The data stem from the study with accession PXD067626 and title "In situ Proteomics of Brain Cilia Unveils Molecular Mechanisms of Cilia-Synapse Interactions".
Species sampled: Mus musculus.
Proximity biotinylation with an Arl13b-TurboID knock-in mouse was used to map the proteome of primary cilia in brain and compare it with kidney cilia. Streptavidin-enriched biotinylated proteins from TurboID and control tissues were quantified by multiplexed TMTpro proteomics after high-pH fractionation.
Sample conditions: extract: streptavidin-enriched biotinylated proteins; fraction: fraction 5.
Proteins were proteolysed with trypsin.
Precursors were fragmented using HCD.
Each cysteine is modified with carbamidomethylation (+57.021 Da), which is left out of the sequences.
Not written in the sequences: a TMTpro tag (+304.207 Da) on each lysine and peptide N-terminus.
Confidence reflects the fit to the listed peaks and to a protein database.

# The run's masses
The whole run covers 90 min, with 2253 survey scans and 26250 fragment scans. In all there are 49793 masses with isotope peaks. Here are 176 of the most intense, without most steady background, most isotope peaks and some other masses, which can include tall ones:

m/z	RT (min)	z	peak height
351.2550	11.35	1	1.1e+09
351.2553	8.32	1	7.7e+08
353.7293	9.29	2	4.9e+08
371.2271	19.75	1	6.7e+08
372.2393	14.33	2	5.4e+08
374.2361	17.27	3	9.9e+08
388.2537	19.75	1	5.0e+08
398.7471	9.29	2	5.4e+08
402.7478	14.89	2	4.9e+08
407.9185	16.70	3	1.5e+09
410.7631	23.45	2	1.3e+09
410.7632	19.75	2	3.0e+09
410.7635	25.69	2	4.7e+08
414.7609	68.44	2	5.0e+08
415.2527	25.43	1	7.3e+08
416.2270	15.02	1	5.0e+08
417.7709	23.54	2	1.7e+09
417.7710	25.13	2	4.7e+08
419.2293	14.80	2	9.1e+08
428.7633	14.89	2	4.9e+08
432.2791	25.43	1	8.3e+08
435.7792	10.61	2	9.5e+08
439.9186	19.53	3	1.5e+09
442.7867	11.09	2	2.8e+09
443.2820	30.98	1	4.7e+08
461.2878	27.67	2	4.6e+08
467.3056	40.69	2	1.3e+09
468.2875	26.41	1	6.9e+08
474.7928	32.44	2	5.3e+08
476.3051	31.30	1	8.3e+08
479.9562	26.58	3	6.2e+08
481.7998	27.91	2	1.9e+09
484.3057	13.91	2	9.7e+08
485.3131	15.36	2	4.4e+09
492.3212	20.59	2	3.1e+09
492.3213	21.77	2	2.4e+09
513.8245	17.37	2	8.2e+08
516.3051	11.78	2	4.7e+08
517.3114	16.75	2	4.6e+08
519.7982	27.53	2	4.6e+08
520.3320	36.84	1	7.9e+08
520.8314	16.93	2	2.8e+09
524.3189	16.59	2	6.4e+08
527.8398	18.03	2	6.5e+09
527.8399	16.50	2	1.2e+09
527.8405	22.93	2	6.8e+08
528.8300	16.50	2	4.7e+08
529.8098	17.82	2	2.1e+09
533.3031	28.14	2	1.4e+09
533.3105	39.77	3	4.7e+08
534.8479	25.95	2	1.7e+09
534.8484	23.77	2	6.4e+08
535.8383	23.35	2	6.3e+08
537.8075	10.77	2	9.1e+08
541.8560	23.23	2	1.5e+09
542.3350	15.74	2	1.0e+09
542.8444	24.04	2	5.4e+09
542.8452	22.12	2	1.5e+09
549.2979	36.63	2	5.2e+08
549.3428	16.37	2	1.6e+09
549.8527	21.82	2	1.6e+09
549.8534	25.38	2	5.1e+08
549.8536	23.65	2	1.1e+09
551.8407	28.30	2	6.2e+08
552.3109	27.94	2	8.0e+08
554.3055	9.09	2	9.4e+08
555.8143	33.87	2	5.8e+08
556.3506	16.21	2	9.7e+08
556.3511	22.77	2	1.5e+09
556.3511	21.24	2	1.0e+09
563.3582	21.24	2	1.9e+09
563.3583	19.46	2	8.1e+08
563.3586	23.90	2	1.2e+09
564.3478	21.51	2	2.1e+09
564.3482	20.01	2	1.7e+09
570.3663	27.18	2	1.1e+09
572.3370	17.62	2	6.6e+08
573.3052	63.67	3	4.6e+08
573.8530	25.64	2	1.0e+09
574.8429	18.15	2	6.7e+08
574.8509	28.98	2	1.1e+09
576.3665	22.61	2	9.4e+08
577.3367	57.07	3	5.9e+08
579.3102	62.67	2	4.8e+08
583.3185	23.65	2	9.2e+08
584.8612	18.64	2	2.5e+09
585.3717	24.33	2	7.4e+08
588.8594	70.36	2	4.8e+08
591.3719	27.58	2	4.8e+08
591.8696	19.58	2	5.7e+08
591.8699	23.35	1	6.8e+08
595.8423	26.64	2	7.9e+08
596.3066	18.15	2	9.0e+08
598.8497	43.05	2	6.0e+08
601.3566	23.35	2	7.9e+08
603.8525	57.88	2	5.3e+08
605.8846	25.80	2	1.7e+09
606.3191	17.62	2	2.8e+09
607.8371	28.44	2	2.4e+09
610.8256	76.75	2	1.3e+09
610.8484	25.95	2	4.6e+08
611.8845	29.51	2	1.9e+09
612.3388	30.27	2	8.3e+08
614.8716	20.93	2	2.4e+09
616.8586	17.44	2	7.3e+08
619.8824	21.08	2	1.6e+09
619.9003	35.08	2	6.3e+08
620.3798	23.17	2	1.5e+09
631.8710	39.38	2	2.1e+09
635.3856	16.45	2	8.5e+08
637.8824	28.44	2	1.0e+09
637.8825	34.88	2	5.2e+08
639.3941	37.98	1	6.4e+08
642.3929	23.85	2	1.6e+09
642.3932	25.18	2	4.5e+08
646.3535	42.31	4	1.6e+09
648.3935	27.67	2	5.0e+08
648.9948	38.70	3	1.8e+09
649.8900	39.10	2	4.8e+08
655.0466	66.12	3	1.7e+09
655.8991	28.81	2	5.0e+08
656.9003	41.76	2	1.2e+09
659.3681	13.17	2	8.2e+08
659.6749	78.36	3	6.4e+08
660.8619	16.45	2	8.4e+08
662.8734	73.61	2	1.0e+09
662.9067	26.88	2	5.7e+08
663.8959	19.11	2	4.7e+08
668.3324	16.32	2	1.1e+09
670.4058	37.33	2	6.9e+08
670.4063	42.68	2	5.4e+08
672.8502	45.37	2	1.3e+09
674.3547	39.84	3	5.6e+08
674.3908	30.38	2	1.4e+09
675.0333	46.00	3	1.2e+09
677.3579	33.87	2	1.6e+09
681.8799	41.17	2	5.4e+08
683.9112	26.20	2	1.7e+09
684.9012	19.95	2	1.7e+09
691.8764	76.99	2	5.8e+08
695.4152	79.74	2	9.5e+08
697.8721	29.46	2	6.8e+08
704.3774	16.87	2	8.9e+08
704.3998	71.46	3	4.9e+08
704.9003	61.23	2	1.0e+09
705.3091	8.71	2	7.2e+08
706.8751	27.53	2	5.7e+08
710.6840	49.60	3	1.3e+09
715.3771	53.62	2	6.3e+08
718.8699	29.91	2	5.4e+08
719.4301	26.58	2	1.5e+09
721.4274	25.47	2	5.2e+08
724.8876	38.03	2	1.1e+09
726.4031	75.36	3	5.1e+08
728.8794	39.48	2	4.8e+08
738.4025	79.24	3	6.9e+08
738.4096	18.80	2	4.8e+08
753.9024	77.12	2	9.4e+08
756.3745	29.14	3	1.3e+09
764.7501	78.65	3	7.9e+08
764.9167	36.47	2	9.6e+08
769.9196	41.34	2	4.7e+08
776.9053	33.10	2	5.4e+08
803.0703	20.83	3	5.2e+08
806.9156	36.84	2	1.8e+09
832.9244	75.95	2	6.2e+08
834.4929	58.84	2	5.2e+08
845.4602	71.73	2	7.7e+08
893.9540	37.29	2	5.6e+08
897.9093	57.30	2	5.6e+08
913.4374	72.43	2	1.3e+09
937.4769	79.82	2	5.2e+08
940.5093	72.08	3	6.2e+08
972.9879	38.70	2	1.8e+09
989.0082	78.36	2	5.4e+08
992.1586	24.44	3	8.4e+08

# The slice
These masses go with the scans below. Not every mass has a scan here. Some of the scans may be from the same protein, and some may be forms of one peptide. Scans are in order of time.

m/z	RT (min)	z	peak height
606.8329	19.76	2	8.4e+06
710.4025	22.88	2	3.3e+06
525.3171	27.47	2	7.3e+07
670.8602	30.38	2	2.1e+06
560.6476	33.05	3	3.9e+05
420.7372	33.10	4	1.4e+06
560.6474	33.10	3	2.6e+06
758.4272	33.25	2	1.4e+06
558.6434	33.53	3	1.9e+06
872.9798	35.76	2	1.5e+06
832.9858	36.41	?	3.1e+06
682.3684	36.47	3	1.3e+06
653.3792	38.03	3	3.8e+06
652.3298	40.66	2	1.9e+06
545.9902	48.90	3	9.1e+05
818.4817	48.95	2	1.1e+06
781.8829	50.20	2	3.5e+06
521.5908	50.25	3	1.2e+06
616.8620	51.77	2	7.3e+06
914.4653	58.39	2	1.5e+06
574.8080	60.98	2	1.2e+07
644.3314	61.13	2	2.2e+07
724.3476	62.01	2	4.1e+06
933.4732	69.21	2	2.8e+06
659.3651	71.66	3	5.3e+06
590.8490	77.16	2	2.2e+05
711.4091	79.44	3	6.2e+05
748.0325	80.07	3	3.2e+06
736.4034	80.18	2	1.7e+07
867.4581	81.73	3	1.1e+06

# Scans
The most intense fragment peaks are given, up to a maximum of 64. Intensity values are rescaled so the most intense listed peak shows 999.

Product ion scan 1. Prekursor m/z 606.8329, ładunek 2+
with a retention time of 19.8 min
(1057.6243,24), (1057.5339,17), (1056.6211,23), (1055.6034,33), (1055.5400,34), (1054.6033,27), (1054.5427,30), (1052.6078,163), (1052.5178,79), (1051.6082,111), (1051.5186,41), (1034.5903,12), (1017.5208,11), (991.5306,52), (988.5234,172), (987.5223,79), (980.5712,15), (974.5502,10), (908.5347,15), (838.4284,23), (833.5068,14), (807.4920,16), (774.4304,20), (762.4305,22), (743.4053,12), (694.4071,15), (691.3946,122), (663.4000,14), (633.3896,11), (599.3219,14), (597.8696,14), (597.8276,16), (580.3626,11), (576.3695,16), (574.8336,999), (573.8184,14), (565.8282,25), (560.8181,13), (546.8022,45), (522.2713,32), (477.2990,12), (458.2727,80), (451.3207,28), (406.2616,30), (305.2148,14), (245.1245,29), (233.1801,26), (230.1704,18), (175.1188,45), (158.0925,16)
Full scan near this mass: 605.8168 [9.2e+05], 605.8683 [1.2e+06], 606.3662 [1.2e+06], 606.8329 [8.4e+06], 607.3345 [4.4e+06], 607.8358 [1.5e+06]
Candidates, best first: {"TAVDM[Oxidation]ISR": "very likely, 85%"}
Ions assigned: precursor-CH4SO^2 574.8336 | b4 691.3946 | y4-CH4SO 458.2727 | y1 175.1188 | y4 522.2713 | b1 406.2616 | y2-NH3 245.1245 | b5 838.4284 | b5-CH4SO 774.4304 | precursor-H2O^2 597.8276 | y1-NH3 158.0925 | b3 576.3695 | cleaved tag 305.2148 | a4 663.4000 | b2 477.2990 | y7-CH4SO 743.4053 | b7-CH4SO 974.5502

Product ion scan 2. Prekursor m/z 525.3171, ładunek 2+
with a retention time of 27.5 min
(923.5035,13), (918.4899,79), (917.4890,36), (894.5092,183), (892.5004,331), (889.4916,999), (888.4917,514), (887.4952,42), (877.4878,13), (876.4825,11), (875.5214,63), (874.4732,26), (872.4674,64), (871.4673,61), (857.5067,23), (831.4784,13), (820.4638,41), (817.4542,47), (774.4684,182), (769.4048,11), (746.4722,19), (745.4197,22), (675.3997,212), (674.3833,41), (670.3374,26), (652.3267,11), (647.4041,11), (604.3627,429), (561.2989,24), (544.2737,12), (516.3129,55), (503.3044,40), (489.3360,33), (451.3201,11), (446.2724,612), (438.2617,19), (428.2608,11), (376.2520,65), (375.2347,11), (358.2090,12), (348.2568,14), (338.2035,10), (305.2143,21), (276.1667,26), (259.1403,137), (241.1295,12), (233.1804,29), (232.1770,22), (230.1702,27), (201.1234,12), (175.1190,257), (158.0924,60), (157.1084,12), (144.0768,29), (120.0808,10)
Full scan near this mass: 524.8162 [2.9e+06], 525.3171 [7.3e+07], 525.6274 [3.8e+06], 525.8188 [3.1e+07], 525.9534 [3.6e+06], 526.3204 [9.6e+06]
Candidates, best first: {"ALDAVTR": "near certain, 99%"}
Ions assigned: y4 446.2724 | b3 604.3627 | y1 175.1190 | b4 675.3997 | b5 774.4684 | y2-NH3 259.1403 | b1 376.2520 | b6 875.5214 | y1-NH3 158.0924 | precursor-H2O^2 516.3129 | y6 674.3833 | b2 489.3360 | y2 276.1667 | y5 561.2989 | b6-H2O 857.5067 | cleaved tag 305.2143 | a5 746.4722 | a1 348.2568 | y5-NH3 544.2737 | y3-NH3 358.2090 | int. VT 201.1234 | y1-H2O 157.1084 | a4 647.4041 | y3 375.2347 | y4-H2O 428.2608

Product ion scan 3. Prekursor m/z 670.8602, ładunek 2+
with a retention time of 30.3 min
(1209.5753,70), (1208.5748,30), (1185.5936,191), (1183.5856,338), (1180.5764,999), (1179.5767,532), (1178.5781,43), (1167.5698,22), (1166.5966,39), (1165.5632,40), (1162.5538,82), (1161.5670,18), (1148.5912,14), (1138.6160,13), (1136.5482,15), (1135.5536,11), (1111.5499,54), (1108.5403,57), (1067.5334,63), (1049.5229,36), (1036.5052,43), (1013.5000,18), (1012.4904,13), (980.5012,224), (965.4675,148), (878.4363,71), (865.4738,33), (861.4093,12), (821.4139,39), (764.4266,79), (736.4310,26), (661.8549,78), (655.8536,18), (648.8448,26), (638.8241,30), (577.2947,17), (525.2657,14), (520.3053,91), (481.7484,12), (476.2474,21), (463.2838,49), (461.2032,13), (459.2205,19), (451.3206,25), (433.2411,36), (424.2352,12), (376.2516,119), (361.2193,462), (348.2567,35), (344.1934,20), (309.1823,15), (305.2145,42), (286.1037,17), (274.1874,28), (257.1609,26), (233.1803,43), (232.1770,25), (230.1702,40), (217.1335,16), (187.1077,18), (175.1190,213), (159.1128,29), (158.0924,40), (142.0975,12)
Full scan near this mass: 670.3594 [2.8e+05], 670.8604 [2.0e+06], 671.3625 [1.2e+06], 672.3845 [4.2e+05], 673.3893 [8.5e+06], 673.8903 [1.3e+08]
Candidates, best first: {"ASGPFTDSVR": "near certain, 99%"}
Ions assigned: y3 361.2193 | b7 980.5012 | y1 175.1190 | y9 965.4675 | b1 376.2516 | b3 520.3053 | b5 764.4266 | precursor-H2O^2 661.8549 | y8 878.4363 | b8 1067.5334 | b2 463.2838 | cleaved tag 305.2145 | y1-NH3 158.0924 | y7 821.4139 | b9 1166.5966 | b8-H2O 1049.5229 | a1 348.2567 | b6 865.4738 | y2 274.1874 | a5 736.4310 | y2-NH3 257.1609 | y4 476.2474 | y3-NH3 344.1934 | y4-NH3 459.2205 | y5 577.2947 | b9-H2O 1148.5912 | int. PFTD 461.2032 | y8-NH3 861.4093

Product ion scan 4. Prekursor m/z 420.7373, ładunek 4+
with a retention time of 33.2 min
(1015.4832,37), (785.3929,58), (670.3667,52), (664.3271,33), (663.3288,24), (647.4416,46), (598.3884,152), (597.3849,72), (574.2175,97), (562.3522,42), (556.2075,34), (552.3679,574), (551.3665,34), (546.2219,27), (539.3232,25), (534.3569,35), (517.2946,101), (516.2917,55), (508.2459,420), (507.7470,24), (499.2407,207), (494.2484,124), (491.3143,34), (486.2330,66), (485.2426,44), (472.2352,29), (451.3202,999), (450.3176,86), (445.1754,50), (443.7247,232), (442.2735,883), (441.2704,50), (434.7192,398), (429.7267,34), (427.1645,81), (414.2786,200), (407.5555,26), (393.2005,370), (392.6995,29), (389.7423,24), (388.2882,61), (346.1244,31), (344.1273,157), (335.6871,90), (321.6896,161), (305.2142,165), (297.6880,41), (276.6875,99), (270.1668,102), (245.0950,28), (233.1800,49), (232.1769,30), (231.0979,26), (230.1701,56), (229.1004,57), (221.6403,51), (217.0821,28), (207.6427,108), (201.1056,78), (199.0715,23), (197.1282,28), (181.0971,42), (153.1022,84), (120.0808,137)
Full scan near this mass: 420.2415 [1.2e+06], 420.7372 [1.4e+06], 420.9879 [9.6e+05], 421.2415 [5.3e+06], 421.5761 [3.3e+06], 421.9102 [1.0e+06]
Candidates, best first: {"HPMDTEITK": "near certain, 99%"}
Ions assigned: y1 451.3202 | b1 442.2735 | y2 552.3679 | b6^2 508.2459 | b5-H2O^2 434.7192 | b4^2 393.2005 | b5^2 443.7247 | b6-H2O^2 499.2407 | a1 414.2786 | cleaved tag 305.2142 | int. PMD 344.1273 | b2^2 270.1668 | y2^2 276.6875 | int. PMDTE 574.2175 | b3^2 335.6871 | int. PM-CO 201.1056 | b4 785.3929 | int. PM 229.1004 | b3 670.3667 | b1^2 221.6403 | int. PMDT 445.1754 | y3-H2O 647.4416 | b6 1015.4832 | y2-H2O 534.3569 | int. DTE 346.1244 | int. DT 217.0821 | int. TE 231.0979 | b2 539.3232 | int. DT-H2O 199.0715

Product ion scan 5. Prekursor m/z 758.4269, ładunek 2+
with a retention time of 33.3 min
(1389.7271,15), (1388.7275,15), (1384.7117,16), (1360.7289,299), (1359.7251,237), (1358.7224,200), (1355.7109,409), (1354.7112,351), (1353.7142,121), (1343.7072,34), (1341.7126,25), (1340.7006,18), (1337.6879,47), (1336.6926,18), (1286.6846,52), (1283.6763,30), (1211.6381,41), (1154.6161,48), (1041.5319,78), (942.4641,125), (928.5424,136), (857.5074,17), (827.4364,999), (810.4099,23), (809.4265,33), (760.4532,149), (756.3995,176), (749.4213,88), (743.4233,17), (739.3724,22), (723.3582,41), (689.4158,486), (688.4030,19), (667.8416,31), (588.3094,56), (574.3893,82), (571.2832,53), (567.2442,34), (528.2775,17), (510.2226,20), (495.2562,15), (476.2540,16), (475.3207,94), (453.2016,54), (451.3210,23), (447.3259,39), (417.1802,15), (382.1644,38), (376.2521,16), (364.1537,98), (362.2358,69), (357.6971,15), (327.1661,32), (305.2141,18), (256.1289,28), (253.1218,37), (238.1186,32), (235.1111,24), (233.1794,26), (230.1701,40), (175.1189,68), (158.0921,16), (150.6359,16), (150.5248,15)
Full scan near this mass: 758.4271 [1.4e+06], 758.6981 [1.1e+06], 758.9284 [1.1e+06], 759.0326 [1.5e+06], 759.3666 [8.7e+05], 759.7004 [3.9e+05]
Candidates, best first: {"GLVDAPAPSAASR": "near certain, 99%"}
Ions assigned: y9 827.4364 | b4 689.4158 | y8 756.3995 | b5 760.4532 | b7 928.5424 | y10 942.4641 | b2 475.3207 | precursor-H2O^2 749.4213 | b3 574.3893 | y11 1041.5319 | b1 362.2358 | y1 175.1189 | y6 588.3094 | y6-NH3 571.2832 | y12 1154.6161 | a2 447.3259 | y9-H2O 809.4265 | int. APSA 327.1661 | int. APS-H2O 238.1186 | int. APS 256.1289 | y9-NH3 810.4099 | y8-NH3 739.3724 | cleaved tag 305.2141 | b6 857.5074 | y1-NH3 158.0921 | int. PAPSAA 495.2562

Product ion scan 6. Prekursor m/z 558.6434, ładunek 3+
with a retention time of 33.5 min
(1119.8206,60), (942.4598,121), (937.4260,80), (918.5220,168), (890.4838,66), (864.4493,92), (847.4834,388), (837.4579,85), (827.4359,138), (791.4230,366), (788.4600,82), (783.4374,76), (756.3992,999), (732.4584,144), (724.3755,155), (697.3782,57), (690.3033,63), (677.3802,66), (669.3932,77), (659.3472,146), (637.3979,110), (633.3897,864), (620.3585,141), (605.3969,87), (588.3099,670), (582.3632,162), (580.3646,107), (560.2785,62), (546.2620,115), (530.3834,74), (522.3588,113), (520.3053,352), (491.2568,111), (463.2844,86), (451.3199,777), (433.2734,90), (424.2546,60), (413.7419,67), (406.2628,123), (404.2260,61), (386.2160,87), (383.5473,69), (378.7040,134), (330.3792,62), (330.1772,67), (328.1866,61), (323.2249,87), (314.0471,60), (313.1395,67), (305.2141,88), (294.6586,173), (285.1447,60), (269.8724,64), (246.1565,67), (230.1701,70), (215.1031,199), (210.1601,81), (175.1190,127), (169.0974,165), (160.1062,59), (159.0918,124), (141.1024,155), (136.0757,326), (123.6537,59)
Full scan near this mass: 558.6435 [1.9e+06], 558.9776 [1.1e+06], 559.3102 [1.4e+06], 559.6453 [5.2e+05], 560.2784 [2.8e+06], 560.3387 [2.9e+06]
Against scan 5, the neutral mass is about 158.07 Da heavier. Recurring here: scan 5's y1, y6, y8, y9 and y10. Moved by the same mass: scan 5's b1 to 520.3053 (b3 here), b2 to 633.3897 (b4 here), b3 to 732.4584 (b5 here), b4 to 847.4834 (b6 here), b5 to 918.5220 (b7 here).
Candidates, best first: {"SAGLVDAPAPSAASR": "near certain, 99%"}
Ions assigned: y8 756.3992 | b4 633.3897 | y6 588.3099 | b6 847.4834 | b3 520.3053 | int. VD 215.1031 | y6^2 294.6586 | b7 918.5220 | int. AP 169.0974 | int. AP-CO 141.1024 | y7 659.3472 | b5 732.4584 | y9 827.4359 | y8^2 378.7040 | y1 175.1190 | y10 942.4598 | y5 491.2568 | cleaved tag 305.2141 | a4 605.3969 | y4-H2O 386.2160 | b2 463.2844 | precursor^2 837.4579 | y7^2 330.1772 | int. LVD 328.1866 | y4 404.2260

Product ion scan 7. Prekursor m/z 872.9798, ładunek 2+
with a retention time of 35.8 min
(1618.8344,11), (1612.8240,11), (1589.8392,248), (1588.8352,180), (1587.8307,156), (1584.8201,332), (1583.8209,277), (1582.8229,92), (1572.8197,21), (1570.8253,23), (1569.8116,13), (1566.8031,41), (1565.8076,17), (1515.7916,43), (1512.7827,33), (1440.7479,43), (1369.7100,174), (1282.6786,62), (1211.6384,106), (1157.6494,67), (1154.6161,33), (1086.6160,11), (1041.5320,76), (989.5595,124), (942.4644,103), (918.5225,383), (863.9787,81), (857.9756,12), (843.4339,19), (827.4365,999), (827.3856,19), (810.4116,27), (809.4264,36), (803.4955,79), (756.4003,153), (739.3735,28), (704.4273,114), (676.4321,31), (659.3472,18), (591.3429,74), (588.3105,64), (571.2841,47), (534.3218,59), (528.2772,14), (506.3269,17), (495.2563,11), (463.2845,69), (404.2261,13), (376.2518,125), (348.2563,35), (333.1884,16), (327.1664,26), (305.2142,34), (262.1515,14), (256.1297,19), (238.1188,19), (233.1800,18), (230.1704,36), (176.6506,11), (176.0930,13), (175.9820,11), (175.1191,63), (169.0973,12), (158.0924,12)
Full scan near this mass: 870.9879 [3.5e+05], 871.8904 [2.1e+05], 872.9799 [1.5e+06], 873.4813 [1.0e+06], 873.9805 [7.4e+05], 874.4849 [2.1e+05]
Compared with scan 6, this peptide measures about 71.04 Da heavier. Shared peaks include scan 6's y1, y4, y6, y7, y8, y9 and y10. Shifted by that mass: that scan's b2 to 534.3218 (b3 here), b3 to 591.3429 (b4 here), b4 to 704.4273 (b5 here), b5 to 803.4955 (b6 here), b6 to 918.5225 (b7 here).
Candidates, best first: {"ASAGLVDAPAPSAASR": "near certain, 99%"}
Ions assigned: y9 827.4365 | b7 918.5225 | y15 1369.7100 | y8 756.4003 | b1 376.2518 | b8 989.5595 | b5 704.4273 | y13 1211.6384 | y10 942.4644 | precursor-H2O^2 863.9787 | b6 803.4955 | y11 1041.5320 | b4 591.3429 | b2 463.2845 | b10 1157.6494 | y6 588.3105 | y1 175.1191 | y14 1282.6786 | b3 534.3218 | y6-NH3 571.2841 | y9-H2O 809.4264 | a1 348.2563 | cleaved tag 305.2142 | y12 1154.6161 | a5 676.4321 | y8-NH3 739.3735 | y9-NH3 810.4116 | int. APSA 327.1664 | int. APS-H2O 238.1188 | int. APS 256.1297 | y7 659.3472 | a3 506.3269 | y3 333.1884 | y2 262.1515 | y4 404.2261 | y1-NH3 158.0924 | int. AP 169.0973 | int. PAPSAA 495.2563 | b9 1086.6160

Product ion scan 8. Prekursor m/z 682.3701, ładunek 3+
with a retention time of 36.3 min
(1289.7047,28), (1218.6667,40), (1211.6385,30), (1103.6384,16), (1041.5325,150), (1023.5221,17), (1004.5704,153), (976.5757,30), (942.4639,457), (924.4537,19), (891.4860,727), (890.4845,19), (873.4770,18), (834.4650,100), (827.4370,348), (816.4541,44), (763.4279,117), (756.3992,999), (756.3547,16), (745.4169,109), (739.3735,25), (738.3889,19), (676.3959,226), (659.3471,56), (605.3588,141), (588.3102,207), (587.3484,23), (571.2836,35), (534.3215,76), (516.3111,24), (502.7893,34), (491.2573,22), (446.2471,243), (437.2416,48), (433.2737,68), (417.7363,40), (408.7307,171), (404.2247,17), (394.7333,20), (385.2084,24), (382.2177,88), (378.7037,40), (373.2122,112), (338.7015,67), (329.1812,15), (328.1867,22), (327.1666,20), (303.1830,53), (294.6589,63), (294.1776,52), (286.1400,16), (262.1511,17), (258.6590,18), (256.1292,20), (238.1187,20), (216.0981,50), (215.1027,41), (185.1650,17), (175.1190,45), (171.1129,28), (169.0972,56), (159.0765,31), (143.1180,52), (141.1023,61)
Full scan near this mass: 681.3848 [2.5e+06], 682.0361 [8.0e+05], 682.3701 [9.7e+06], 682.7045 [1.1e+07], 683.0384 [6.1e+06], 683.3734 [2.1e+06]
Compared with scan 7, the neutral mass is about 300.14 Da heavier. The peaks in common include that scan's y4, y6, y7, y8, y9, y10, y11 and y13. Moved by the same mass: that scan's b1 to 676.3959 (b4 here), b2 to 763.4279 (b5 here), b3 to 834.4650 (b6 here), b4 to 891.4860 (b7 here), b5 to 1004.5704 (b8 here).
Candidates, best first: {"QTAASAGLVDAPAPSAASR": "near certain, 99%"}
Ions assigned: y8 756.3992 | b7 891.4860 | y10 942.4639 | y9 827.4370 | b4 676.3959 | y6 588.3102 | b8 1004.5704 | y11 1041.5325 | b3 605.3588 | b5 763.4279 | b5-H2O 745.4169 | b6 834.4650 | b2 534.3215 | b1 433.2737 | y6^2 294.6589 | int. AP-CO 141.1023 | y7 659.3471 | int. AP 169.0972 | int. GL-CO 143.1180 | int. SAG 216.0981 | y1 175.1190 | b6-H2O 816.4541 | int. VD 215.1027 | y8^2 378.7037 | b10 1218.6667 | y6-NH3 571.2836 | int. AS 159.0765 | a8 976.5757 | y13 1211.6385 | b11 1289.7047 | int. GL 171.1129 | y8-NH3 739.3735 | int. GLVD 385.2084 | b2-H2O 516.3111 | b3-H2O 587.3484 | y5 491.2573 | int. LVD 328.1867 | int. APSA 327.1666 | int. APS-H2O 238.1187 | int. APS 256.1292 | y8-H2O 738.3889 | y10-H2O 924.4537 | b7-H2O 873.4770 | y11-H2O 1023.5221 | y2 262.1511 | y4 404.2247 | b9 1103.6384 | int. VDA 286.1400 | int. SAGL 329.1812

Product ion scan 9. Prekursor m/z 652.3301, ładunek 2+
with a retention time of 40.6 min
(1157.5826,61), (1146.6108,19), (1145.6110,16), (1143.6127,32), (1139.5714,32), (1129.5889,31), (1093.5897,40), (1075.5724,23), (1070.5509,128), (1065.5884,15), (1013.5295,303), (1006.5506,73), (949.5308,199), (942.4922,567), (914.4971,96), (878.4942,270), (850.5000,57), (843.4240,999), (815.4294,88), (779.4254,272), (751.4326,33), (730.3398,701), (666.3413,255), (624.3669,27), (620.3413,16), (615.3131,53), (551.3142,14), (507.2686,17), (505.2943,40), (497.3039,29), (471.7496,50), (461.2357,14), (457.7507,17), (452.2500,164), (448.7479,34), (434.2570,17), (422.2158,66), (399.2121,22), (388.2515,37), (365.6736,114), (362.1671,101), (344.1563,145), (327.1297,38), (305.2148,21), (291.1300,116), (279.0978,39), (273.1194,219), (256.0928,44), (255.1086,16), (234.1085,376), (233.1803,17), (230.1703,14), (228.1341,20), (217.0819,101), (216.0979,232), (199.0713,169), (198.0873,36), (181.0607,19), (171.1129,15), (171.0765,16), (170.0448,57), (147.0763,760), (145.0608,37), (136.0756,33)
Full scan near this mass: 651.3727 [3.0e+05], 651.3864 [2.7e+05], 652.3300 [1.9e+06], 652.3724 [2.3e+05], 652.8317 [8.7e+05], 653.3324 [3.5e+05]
Candidates, best first: {"M[Oxidation]YDLVAGSQ": "near certain, 99%"}
Ions assigned: b4 843.4240 | y1 147.0763 | b3 730.3398 | b5 942.4922 | y2 234.1085 | b6 1013.5295 | b4-CH4SO 779.4254 | b5-CH4SO 878.4942 | b3-CH4SO 666.3413 | y2-H2O 216.0979 | y3-H2O 273.1194 | b6-CH4SO 949.5308 | b1 452.2500 | y4-H2O 344.1563 | b7 1070.5509 | y3 291.1300 | y2-NH3 217.0819 | y4 362.1671 | a5 914.4971 | a4 815.4294 | b7-CH4SO 1006.5506 | b8 1157.5826 | b2 615.3131 | b8-CH4SO 1093.5897 | int. YD 279.0978 | int. GS 145.0608 | Imm-Y 136.0756 | b8-H2O 1139.5714 | a8 1129.5889 | cleaved tag 305.2148 | int. VAG 228.1341 | int. VA 171.1129 | b2-CH4SO 551.3142 | y5 461.2357

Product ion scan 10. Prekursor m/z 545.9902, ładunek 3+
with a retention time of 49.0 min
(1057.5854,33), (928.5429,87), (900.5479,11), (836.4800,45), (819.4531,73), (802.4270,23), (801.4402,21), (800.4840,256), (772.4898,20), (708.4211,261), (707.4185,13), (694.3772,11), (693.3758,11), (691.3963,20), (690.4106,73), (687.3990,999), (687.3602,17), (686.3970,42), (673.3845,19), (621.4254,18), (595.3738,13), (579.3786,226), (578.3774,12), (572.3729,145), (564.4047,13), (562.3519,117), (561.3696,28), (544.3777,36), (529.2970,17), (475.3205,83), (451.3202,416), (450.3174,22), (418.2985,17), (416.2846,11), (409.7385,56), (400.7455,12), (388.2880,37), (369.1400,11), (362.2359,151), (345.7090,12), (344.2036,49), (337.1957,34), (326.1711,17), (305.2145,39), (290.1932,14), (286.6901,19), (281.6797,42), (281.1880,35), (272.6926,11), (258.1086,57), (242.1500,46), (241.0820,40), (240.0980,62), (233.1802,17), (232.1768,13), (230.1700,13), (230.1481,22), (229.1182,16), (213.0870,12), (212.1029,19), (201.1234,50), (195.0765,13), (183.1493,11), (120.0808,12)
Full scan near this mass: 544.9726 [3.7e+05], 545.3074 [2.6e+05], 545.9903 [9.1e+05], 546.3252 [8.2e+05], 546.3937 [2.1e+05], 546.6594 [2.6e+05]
Candidates, best first: {"GPLDLQEQK": "near certain, 99%"}
Ions assigned: b4 687.3990 | y1 451.3202 | y3 708.4211 | b5 800.4840 | y2 579.3786 | b1 362.2359 | b3 572.3729 | y2-NH3 562.3519 | b6 928.5429 | y3-H2O 690.4106 | y4-NH3 819.4531 | int. QE-H2O 240.0980 | int. QE 258.1086 | y4-H2O^2 409.7385 | int. LD-CO 201.1234 | int. LQ 242.1500 | y4 836.4800 | y2-NH3^2 281.6797 | cleaved tag 305.2145 | a3 544.3777 | b7 1057.5854 | y2-H2O 561.3696 | a5 772.4898 | y3-NH3 691.3963 | int. PLD 326.1711 | int. LD 229.1182 | y2^2 290.1932 | y3-H2O^2 345.7090 | a6 900.5479

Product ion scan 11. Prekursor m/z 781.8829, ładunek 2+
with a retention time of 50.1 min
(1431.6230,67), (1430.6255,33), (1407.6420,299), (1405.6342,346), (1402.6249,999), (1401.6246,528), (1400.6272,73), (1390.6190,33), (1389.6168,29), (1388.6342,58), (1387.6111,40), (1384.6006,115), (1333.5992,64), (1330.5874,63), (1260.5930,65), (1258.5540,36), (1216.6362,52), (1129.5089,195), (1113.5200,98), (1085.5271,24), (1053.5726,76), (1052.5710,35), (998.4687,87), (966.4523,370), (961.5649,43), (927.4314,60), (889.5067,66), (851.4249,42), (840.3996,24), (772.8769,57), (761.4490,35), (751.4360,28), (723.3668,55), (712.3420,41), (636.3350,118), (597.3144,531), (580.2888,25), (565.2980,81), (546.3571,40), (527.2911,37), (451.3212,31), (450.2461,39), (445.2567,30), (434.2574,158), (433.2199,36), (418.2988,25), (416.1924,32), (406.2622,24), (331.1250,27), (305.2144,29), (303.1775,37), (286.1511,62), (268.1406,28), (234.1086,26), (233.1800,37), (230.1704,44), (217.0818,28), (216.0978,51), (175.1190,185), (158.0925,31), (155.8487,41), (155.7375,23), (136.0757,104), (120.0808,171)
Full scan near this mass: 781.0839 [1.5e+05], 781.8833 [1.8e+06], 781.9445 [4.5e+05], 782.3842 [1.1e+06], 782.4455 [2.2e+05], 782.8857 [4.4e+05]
Candidates, best first: {"EMASQDFFQR": "near certain, 99%"}
Ions assigned: y4 597.3144 | b6 966.4523 | y9 1129.5089 | y1 175.1190 | Imm-F 120.0808 | b1 434.2574 | b3 636.3350 | b7 1113.5200 | y8 998.4687 | b2 565.2980 | b8 1260.5930 | y2-NH3 286.1511 | y7 927.4314 | precursor-H2O^2 772.8769 | b4 723.3668 | int. SQ 216.0978 | b5 851.4249 | y5 712.3420 | y3 450.2461 | y2 303.1775 | y3-NH3 433.2199 | y1-NH3 158.0925 | cleaved tag 305.2144 | int. SQD 331.1250 | y4-NH3 580.2888 | a1 406.2622 | y6 840.3996 | a7 1085.5271

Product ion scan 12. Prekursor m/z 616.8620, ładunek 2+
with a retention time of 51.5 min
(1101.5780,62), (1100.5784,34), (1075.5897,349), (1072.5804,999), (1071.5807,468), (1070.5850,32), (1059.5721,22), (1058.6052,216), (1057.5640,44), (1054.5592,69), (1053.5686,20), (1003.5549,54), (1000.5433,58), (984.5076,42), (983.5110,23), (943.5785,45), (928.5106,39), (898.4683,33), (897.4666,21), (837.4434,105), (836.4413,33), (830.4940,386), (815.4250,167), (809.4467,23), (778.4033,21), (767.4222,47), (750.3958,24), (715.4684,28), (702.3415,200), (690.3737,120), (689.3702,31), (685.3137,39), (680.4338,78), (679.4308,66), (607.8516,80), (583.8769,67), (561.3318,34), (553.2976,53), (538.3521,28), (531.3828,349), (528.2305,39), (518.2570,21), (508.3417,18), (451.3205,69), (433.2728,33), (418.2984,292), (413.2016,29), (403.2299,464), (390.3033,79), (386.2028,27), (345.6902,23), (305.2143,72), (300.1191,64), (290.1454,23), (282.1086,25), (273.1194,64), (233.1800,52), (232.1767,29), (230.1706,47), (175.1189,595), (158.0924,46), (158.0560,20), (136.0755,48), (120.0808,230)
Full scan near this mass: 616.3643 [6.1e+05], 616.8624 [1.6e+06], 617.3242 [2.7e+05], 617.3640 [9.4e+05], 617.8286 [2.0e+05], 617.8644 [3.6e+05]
Candidates, best first: {"LLPSDIDR": "near certain, 99%"}
Ions assigned: y1 175.1189 | y3 403.2299 | b5 830.4940 | b2 531.3828 | b1 418.2984 | b7 1058.6052 | y6 702.3415 | y7 815.4250 | precursor-H2O^2 607.8516 | a1 390.3033 | cleaved tag 305.2143 | y2-NH3 273.1194 | int. PSD 300.1191 | y1-NH3 158.0924 | b6 943.5785 | int. PSDID 528.2305 | y6-NH3 685.3137 | int. LPSD 413.2016 | b4 715.4684 | y3-NH3 386.2028 | int. PSD-H2O 282.1086 | y2 290.1454 | y4 518.2570

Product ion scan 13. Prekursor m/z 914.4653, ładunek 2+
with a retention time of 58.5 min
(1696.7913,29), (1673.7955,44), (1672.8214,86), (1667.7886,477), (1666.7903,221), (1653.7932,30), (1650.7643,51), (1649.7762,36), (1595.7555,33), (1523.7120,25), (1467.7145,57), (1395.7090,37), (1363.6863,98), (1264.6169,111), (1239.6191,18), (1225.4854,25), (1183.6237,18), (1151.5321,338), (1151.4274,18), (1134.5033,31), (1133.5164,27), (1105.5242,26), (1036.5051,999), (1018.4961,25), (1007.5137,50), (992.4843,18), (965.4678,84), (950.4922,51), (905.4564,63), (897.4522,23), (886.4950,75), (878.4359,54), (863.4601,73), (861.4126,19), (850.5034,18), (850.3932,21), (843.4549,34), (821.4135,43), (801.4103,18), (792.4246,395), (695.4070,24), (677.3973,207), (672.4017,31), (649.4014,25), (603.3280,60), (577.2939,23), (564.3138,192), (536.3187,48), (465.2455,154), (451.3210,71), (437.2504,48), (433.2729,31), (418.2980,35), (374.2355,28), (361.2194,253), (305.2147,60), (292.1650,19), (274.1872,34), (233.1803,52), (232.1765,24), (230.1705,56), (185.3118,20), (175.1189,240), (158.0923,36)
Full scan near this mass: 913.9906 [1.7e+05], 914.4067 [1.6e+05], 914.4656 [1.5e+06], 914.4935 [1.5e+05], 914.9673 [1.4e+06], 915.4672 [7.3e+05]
Against scan 3, this peptide measures about 487.21 Da heavier. The peaks in common include that scan's y1, y2, y3, y5, y7, y8 and y9. Moved by the same mass: that scan's b1 to 863.4601 (b5 here), b2 to 950.4922 (b6 here), b3 to 1007.5137 (b7 here), b7 to 1467.7145 (b11 here).
Candidates, best first: {"CVIN[Deamidated]ASGPFTDSVR": "near certain, 99%"}
Ions assigned: y10 1036.5051 | b4 792.4246 | y11 1151.5321 | y3 361.2194 | y1 175.1189 | b3 677.3973 | b2 564.3138 | b1 465.2455 | y12 1264.6169 | y13 1363.6863 | y9 965.4678 | b5 863.4601 | precursor-H2O^2 905.4564 | cleaved tag 305.2147 | b11 1467.7145 | y8 878.4359 | b6 950.4922 | b7 1007.5137 | a1 437.2504 | a2 536.3187 | y7 821.4135 | y1-NH3 158.0923 | y2 274.1872 | y11-NH3 1134.5033 | y11-H2O 1133.5164 | y10-H2O 1018.4961 | a3 649.4014 | y5 577.2939 | y8-NH3 861.4126

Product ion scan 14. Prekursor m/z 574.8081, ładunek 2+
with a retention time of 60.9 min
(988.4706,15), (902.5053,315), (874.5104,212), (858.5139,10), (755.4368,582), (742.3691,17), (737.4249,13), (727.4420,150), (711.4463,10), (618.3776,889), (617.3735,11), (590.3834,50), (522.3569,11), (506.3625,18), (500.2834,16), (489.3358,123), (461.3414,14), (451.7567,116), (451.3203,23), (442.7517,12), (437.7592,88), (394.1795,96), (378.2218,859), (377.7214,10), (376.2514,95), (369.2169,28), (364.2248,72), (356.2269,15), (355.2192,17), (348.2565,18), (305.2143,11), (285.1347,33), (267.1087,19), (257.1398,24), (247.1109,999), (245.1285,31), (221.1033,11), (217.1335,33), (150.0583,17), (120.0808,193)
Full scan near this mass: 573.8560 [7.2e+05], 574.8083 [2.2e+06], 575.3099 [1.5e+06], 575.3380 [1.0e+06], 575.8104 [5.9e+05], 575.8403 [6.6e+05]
Candidates, best first: {"ALEHFPM": "near certain, 99%"}
Ions assigned: y2 247.1109 | b3 618.3776 | b4^2 378.2218 | b4 755.4368 | b5 902.5053 | a5 874.5104 | Imm-F 120.0808 | a4 727.4420 | b2 489.3358 | b5^2 451.7567 | y3 394.1795 | b1 376.2514 | a3 590.3834 | int. FP-CO 217.1335 | int. HF 285.1347 | int. FP 245.1285 | b4-H2O^2 369.2169 | int. HF-CO 257.1398 | int. EH 267.1087 | a1 348.2565 | y1 150.0583 | b6^2 500.2834 | a2 461.3414 | b4-H2O 737.4249 | b5-H2O^2 442.7517 | cleaved tag 305.2143

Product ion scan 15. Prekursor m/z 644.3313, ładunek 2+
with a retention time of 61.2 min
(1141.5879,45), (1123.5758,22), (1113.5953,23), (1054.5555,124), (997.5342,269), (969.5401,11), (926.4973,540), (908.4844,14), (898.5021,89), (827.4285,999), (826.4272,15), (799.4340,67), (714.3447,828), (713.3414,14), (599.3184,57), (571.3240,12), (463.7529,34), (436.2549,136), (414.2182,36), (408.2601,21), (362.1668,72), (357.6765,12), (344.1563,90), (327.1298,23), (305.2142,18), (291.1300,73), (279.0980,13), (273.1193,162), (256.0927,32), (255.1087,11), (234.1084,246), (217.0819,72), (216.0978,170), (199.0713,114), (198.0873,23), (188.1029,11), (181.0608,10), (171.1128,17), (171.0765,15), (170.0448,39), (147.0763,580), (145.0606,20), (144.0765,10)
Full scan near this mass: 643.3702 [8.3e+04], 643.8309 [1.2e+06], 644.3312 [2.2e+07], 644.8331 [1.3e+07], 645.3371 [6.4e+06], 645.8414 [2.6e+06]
Against scan 9, this peptide measures about 16.00 Da lighter. Recurring here: that scan's y1, y2, y3 and y4. Shifted by that mass: scan 9's b1 to 436.2549, b2 to 599.3184, b3 to 714.3447, b4 to 827.4285, b5 to 926.4973.
Candidates, best first: {"MYDLVAGSQ": "near certain, 99%"}
Ions assigned: b4 827.4285 | b3 714.3447 | y1 147.0763 | b5 926.4973 | b6 997.5342 | y2 234.1084 | y2-H2O 216.0978 | y3-H2O 273.1193 | b1 436.2549 | b7 1054.5555 | y4-H2O 344.1563 | a5 898.5021 | y3 291.1300 | y2-NH3 217.0819 | y4 362.1668 | a4 799.4340 | b2 599.3184 | b8 1141.5879 | a8 1113.5953 | b8-H2O 1123.5758 | a1 408.2601 | int. GS 145.0606 | cleaved tag 305.2142 | int. VA 171.1128 | b5-H2O 908.4844 | int. YD 279.0980 | a2 571.3240 | a6 969.5401

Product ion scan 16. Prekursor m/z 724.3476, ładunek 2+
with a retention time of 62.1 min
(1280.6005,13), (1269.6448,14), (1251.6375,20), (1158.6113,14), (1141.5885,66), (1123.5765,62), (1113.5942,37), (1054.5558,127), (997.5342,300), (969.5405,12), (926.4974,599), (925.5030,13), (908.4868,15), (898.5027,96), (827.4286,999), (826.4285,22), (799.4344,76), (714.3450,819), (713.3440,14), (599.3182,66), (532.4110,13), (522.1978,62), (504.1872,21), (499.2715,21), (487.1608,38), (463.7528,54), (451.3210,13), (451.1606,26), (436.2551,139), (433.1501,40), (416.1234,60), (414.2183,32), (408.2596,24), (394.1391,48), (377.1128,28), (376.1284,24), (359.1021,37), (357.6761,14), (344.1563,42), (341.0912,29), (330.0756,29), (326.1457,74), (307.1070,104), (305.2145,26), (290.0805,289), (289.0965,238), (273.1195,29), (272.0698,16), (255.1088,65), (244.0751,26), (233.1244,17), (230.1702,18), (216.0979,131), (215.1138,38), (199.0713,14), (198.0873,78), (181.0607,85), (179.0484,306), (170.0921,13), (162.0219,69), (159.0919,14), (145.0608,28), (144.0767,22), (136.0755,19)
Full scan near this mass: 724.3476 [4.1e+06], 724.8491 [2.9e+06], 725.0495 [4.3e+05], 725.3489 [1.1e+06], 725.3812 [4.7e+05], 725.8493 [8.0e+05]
Compared with scan 15, this peptide measures about 160.03 Da heavier. Shared peaks include that scan's b1, b2, b3, b4, b5, b6, b7 and b8. Shifted by that mass: that scan's y1 to 307.1070 (y2 here), y2 to 394.1391 (y3 here), y3 to 451.1606 (y4 here), y4 to 522.1978 (y5 here).
Candidates, best first: {"MYDLVAGSQC": "near certain, 99%"}
Ions assigned: b4 827.4286 | b3 714.3450 | b5 926.4974 | y1 179.0484 | b6 997.5342 | y2-NH3 290.0805 | y2-H2O 289.0965 | b1 436.2551 | int. SQ 216.0979 | b7 1054.5558 | y2 307.1070 | a5 898.5027 | int. SQ-H2O 198.0873 | a4 799.4344 | b2 599.3182 | b8 1141.5885 | int. GSQ-H2O 255.1088 | y5 522.1978 | b8-H2O 1123.5765 | y3 394.1391 | int. AGSQ 344.1563 | y4-H2O 433.1501 | a8 1113.5942 | int. GSQ 273.1195 | int. GS 145.0608 | y3-NH3 377.1128 | cleaved tag 305.2145 | y4 451.1606 | a1 408.2596 | y3-H2O 376.1284 | y5-H2O 504.1872 | b9-H2O 1251.6375 | Imm-Y 136.0755 | b5-H2O 908.4868 | b9 1269.6448 | a6 969.5405

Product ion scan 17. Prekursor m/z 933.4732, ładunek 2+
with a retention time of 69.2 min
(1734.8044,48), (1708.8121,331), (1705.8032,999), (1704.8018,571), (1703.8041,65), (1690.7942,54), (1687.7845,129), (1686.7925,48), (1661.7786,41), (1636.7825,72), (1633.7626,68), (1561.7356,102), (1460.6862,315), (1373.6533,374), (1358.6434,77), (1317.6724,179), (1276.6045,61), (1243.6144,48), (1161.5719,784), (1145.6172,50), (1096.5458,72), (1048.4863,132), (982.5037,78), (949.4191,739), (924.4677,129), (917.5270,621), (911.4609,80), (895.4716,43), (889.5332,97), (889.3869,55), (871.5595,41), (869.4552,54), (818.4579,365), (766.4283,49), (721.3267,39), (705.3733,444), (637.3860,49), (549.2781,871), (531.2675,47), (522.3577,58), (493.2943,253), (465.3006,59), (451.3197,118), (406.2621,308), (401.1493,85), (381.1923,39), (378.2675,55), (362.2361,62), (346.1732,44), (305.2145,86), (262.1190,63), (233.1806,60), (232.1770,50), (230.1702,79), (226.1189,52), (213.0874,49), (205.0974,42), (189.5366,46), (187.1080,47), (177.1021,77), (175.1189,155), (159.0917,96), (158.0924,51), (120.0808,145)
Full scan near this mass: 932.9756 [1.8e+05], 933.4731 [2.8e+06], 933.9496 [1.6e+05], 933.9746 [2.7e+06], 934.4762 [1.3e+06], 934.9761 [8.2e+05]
Candidates, best first: {"TSPDLVPMGDWTSR": "near certain, 99%"}
Ions assigned: y4 549.2781 | y10 1161.5719 | y8 949.4191 | b6 917.5270 | b4 705.3733 | y12 1373.6533 | b5 818.4579 | y13 1460.6862 | b1 406.2621 | b2 493.2943 | b10 1317.6724 | y1 175.1189 | y9 1048.4863 | precursor-H2O^2 924.4677 | a6 889.5332 | Imm-W 159.0917 | cleaved tag 305.2145 | int. PMGD 401.1493 | y11 1276.6045 | a2 465.3006 | a1 378.2675 | y1-NH3 158.0924 | b8 1145.6172 | int. PD 213.0874 | y4-H2O 531.2675 | y3-NH3 346.1732 | y6 721.3267

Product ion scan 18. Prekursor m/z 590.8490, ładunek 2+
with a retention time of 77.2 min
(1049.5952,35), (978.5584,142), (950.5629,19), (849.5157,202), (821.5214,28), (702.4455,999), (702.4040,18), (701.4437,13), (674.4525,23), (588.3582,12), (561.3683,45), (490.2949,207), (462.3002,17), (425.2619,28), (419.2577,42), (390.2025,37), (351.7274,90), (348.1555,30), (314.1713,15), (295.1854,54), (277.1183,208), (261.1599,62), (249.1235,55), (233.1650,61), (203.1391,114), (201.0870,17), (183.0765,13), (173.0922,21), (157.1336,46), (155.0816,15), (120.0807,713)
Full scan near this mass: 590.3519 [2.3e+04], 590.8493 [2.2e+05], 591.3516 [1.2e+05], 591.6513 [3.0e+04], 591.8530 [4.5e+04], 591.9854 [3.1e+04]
Candidates, best first: {"NAVLFEAI": "near certain, 99%"}
Ions assigned: b4 702.4455 | Imm-F 120.0807 | int. FE 277.1183 | b2 490.2949 | b5 849.5157 | b6 978.5584 | y2 203.1391 | int. LF 261.1599 | int. LF-CO 233.1650 | int. FE-CO 249.1235 | a3 561.3683 | b1 419.2577 | int. LFE 390.2025 | b7 1049.5952 | int. FEA 348.1555 | a5 821.5214 | a4 674.4525 | int. EA-CO 173.0922 | a6 950.5629 | a2 462.3002 | int. EA 201.0870 | y3-H2O 314.1713 | int. EA-H2O 183.0765

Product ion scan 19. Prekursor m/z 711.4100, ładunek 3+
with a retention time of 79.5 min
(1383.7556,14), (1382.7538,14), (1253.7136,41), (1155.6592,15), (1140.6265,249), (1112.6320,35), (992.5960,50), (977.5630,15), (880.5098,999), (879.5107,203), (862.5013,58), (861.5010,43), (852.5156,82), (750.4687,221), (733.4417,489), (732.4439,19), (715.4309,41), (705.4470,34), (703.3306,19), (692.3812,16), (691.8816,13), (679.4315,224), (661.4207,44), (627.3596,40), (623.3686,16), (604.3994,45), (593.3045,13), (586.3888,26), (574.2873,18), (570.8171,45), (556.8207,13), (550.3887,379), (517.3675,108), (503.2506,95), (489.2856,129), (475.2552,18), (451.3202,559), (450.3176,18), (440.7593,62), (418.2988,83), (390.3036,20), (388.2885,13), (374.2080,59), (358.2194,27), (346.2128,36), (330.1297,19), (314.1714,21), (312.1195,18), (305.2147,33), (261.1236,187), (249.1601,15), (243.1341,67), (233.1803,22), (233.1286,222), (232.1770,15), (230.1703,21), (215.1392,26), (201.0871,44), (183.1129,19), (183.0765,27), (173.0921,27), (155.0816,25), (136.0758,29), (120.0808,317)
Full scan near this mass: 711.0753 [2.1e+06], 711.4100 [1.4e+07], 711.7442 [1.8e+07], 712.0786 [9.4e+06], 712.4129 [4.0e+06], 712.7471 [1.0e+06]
Candidates, best first: {"LVSEFPYIEAEVK": "near certain, 99%"}
Ions assigned: b5 880.5098 | y1 451.3202 | b4 733.4417 | y2 550.3887 | Imm-F 120.0808 | b7 1140.6265 | y3 679.4315 | int. PY-CO 233.1286 | y4 750.4687 | y5 879.5107 | int. PY 261.1236 | b2 517.3675 | int. PYIE 503.2506 | b1 418.2988 | a5 852.5156 | int. IE 243.1341 | int. PYI 374.2080 | b5-H2O 862.5013 | y6 992.5960 | b3 604.3994 | int. EA 201.0871 | y3-H2O 661.4207 | y5-H2O 861.5010 | b4-H2O 715.4309 | b8 1253.7136 | a7 1112.6320 | a4 705.4470 | cleaved tag 305.2147 | Imm-Y 136.0758 | int. EA-H2O 183.0765 | int. EA-CO 173.0921 | b3-H2O 586.3888 | int. IE-CO 215.1392 | int. IEA 314.1714 | a1 390.3036 | int. EAE 330.1297 | int. PYIEAE 703.3306 | int. EAE-H2O 312.1195 | int. PYIEA 574.2873 | y9-NH3^2 isotope 692.3812 | b6 977.5630 | y7 1155.6592 | b9 isotope 1383.7556 | b9 1382.7538 | y9-NH3^2 691.8816

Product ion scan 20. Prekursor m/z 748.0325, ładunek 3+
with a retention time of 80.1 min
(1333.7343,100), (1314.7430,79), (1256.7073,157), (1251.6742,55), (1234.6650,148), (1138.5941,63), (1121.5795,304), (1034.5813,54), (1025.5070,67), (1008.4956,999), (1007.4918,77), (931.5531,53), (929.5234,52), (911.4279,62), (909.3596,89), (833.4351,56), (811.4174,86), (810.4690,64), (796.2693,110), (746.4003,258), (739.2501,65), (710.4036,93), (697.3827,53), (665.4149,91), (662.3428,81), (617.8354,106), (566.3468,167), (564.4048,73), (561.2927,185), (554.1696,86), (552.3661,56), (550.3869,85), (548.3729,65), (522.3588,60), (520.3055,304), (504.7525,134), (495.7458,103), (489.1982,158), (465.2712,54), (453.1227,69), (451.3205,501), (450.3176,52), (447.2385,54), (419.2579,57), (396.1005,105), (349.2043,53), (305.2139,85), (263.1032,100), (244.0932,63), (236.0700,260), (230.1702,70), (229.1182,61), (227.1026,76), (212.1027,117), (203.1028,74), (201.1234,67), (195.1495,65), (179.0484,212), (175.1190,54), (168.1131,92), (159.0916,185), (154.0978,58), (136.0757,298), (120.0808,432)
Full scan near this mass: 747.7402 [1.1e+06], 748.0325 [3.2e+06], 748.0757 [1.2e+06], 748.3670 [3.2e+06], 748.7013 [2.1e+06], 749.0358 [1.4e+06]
Candidates, best first: {"NTPEFDILVIGGGATGCGC": "near certain, 99%"}
Ions assigned: b6 1008.4956 | Imm-F 120.0808 | b2 520.3055 | b7 1121.5795 | y2 236.0700 | b4 746.4003 | y1 179.0484 | int. PEFD 489.1982 | b8 1234.6650 | y9 796.2693 | y3 396.1005 | b9 1333.7343 | int. FD 263.1032 | y10 909.3596 | y5 554.1696 | cleaved tag 305.2139 | int. PE 227.1026 | y4 453.1227 | int. DI-CO 201.1234 | y8 739.2501 | int. DI 229.1182 | b1 419.2579

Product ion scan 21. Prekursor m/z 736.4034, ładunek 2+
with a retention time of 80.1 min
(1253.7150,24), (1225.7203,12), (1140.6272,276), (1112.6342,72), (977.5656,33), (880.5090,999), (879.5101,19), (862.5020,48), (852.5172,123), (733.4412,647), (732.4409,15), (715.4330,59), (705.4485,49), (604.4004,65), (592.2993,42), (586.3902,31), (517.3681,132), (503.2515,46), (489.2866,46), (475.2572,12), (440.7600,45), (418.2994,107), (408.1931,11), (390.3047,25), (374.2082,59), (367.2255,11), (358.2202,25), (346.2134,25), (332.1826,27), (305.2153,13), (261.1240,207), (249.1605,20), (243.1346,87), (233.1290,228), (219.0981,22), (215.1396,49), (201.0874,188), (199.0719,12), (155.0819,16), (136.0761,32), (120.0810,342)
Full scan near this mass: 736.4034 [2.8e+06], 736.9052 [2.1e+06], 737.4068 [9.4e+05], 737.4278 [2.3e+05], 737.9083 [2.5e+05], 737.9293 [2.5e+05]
Relative to scan 19, this peptide measures about 660.42 Da lighter. Shared peaks include that scan's b1, b2, b3, b4, b5, b6, b7 and b8. Shifted by that mass: scan 19's y5 to 219.0981 (y2 here), y6 to 332.1826 (y3 here).
Candidates, best first: {"LVSEFPYIEA": "near certain, 99%"}
Ions assigned: b5 880.5090 | b4 733.4412 | Imm-F 120.0810 | b7 1140.6272 | int. PY-CO 233.1290 | int. PY 261.1240 | y2-H2O 201.0874 | b2 517.3681 | a5 852.5172 | b1 418.2994 | int. IE 243.1346 | a7 1112.6342 | b3 604.4004 | int. PYI 374.2082 | b4-H2O 715.4330 | int. IE-CO 215.1396 | a4 705.4485 | b5-H2O 862.5020 | int. PYIE 503.2515 | y5 592.2993 | b6 977.5656 | Imm-Y 136.0761 | b3-H2O 586.3902 | y3 332.1826 | a1 390.3047 | b8 1253.7150 | y2 219.0981 | cleaved tag 305.2153 | a8 1225.7203 | int. FPY 408.1931

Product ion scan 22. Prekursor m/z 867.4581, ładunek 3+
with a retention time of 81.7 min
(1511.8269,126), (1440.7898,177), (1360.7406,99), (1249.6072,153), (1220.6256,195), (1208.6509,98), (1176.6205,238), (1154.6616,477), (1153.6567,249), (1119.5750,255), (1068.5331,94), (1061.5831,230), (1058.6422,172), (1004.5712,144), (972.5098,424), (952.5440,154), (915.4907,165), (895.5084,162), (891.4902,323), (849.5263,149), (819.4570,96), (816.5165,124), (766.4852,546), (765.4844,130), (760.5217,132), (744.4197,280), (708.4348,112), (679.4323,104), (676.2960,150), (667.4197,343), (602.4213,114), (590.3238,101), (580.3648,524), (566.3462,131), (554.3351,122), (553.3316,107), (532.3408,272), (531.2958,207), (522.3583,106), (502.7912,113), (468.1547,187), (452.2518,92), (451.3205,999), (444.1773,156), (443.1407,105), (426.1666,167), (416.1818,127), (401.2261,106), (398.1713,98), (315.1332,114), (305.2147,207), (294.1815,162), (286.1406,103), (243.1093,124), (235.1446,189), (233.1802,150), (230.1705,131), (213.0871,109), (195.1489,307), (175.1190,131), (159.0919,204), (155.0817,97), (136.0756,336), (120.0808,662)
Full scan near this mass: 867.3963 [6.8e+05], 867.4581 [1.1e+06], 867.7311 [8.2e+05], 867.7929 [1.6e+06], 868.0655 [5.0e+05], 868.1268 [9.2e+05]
Candidates, best first: {"NLPDFLGDLASEEDSIEK": "near certain, 99%"}
Ions assigned: y1 451.3205 | Imm-F 120.0808 | y2 580.3648 | b5 891.4902 | b4 744.4197 | b2 532.3408 | b8 1176.6205 | b7 1061.5831 | cleaved tag 305.2147 | y5 895.5084 | b6 1004.5712 | int. LGD 286.1406 | b10 1360.7406

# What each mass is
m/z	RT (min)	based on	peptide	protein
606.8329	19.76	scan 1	TAVDM[Oxidation]ISR	Gpd2
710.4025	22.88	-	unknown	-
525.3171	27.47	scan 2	ALDAVTR	Gpd2
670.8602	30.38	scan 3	ASGPFTDSVR	Gpd2
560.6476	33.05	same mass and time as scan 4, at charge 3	HPMDTEITK	Ap2a2
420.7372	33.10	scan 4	HPMDTEITK	Ap2a2
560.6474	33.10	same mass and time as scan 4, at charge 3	HPMDTEITK	Ap2a2
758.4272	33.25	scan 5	GLVDAPAPSAASR	Syn2
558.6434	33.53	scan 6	SAGLVDAPAPSAASR	Syn2
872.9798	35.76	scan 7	ASAGLVDAPAPSAASR	Syn2
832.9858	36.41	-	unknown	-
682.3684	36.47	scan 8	QTAASAGLVDAPAPSAASR	Syn2
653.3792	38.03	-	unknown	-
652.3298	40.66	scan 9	M[Oxidation]YDLVAGSQ	Gpd2
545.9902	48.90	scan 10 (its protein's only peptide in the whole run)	GPLDLQEQK	Cul7 (rests on one peptide)
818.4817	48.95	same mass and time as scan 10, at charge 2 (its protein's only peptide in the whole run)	GPLDLQEQK	Cul7 (rests on one peptide)
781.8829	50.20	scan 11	EMASQDFFQR	Ap2a2
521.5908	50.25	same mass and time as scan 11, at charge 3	EMASQDFFQR	Ap2a2
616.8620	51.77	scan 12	LLPSDIDR	Gpd2
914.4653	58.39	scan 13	CVIN[Deamidated]ASGPFTDSVR	Gpd2
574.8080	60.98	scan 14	ALEHFPM	Gpd2 (or a close relative)
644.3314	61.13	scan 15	MYDLVAGSQ	Gpd2
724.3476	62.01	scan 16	MYDLVAGSQC	Gpd2
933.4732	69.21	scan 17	TSPDLVPMGDWTSR	Ap2a2
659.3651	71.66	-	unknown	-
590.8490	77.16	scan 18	NAVLFEAI	Ap2a2
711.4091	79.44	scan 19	LVSEFPYIEAEVK	Gpd2
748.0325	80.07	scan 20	NTPEFDILVIGGGATGCGC	Gpd2
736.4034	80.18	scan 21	LVSEFPYIEA	Gpd2
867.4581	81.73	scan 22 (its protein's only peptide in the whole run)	NLPDFLGDLASEEDSIEK	Tsc1 (rests on one peptide)

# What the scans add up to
- Scans 1, 2, 3, 9, 12, 13, 14, 15, 16, 19, 20 and 21: 11 peptides of Glycerol-3-phosphate dehydrogenase, mitochondrial (Gpd2, Q64521). These scans cover residues 66-91, 179-188, 200-206, 285-298, 526-538, 547-554 and 620-627 of its 727 residues. 1 of the peptides could also come from a close relative.
- Scans 4, 11, 17 and 18: 4 peptides of AP-2 complex subunit alpha-2 (Ap2a2, P17427). These scans cover residues 178-191, 306-313, 830-839 and 858-866 of its 938 residues.
- Scans 5, 6, 7 and 8: 4 peptides of Synapsin-2 (Syn2, Q64332). These scans cover residues 94-112 of its 586 residues.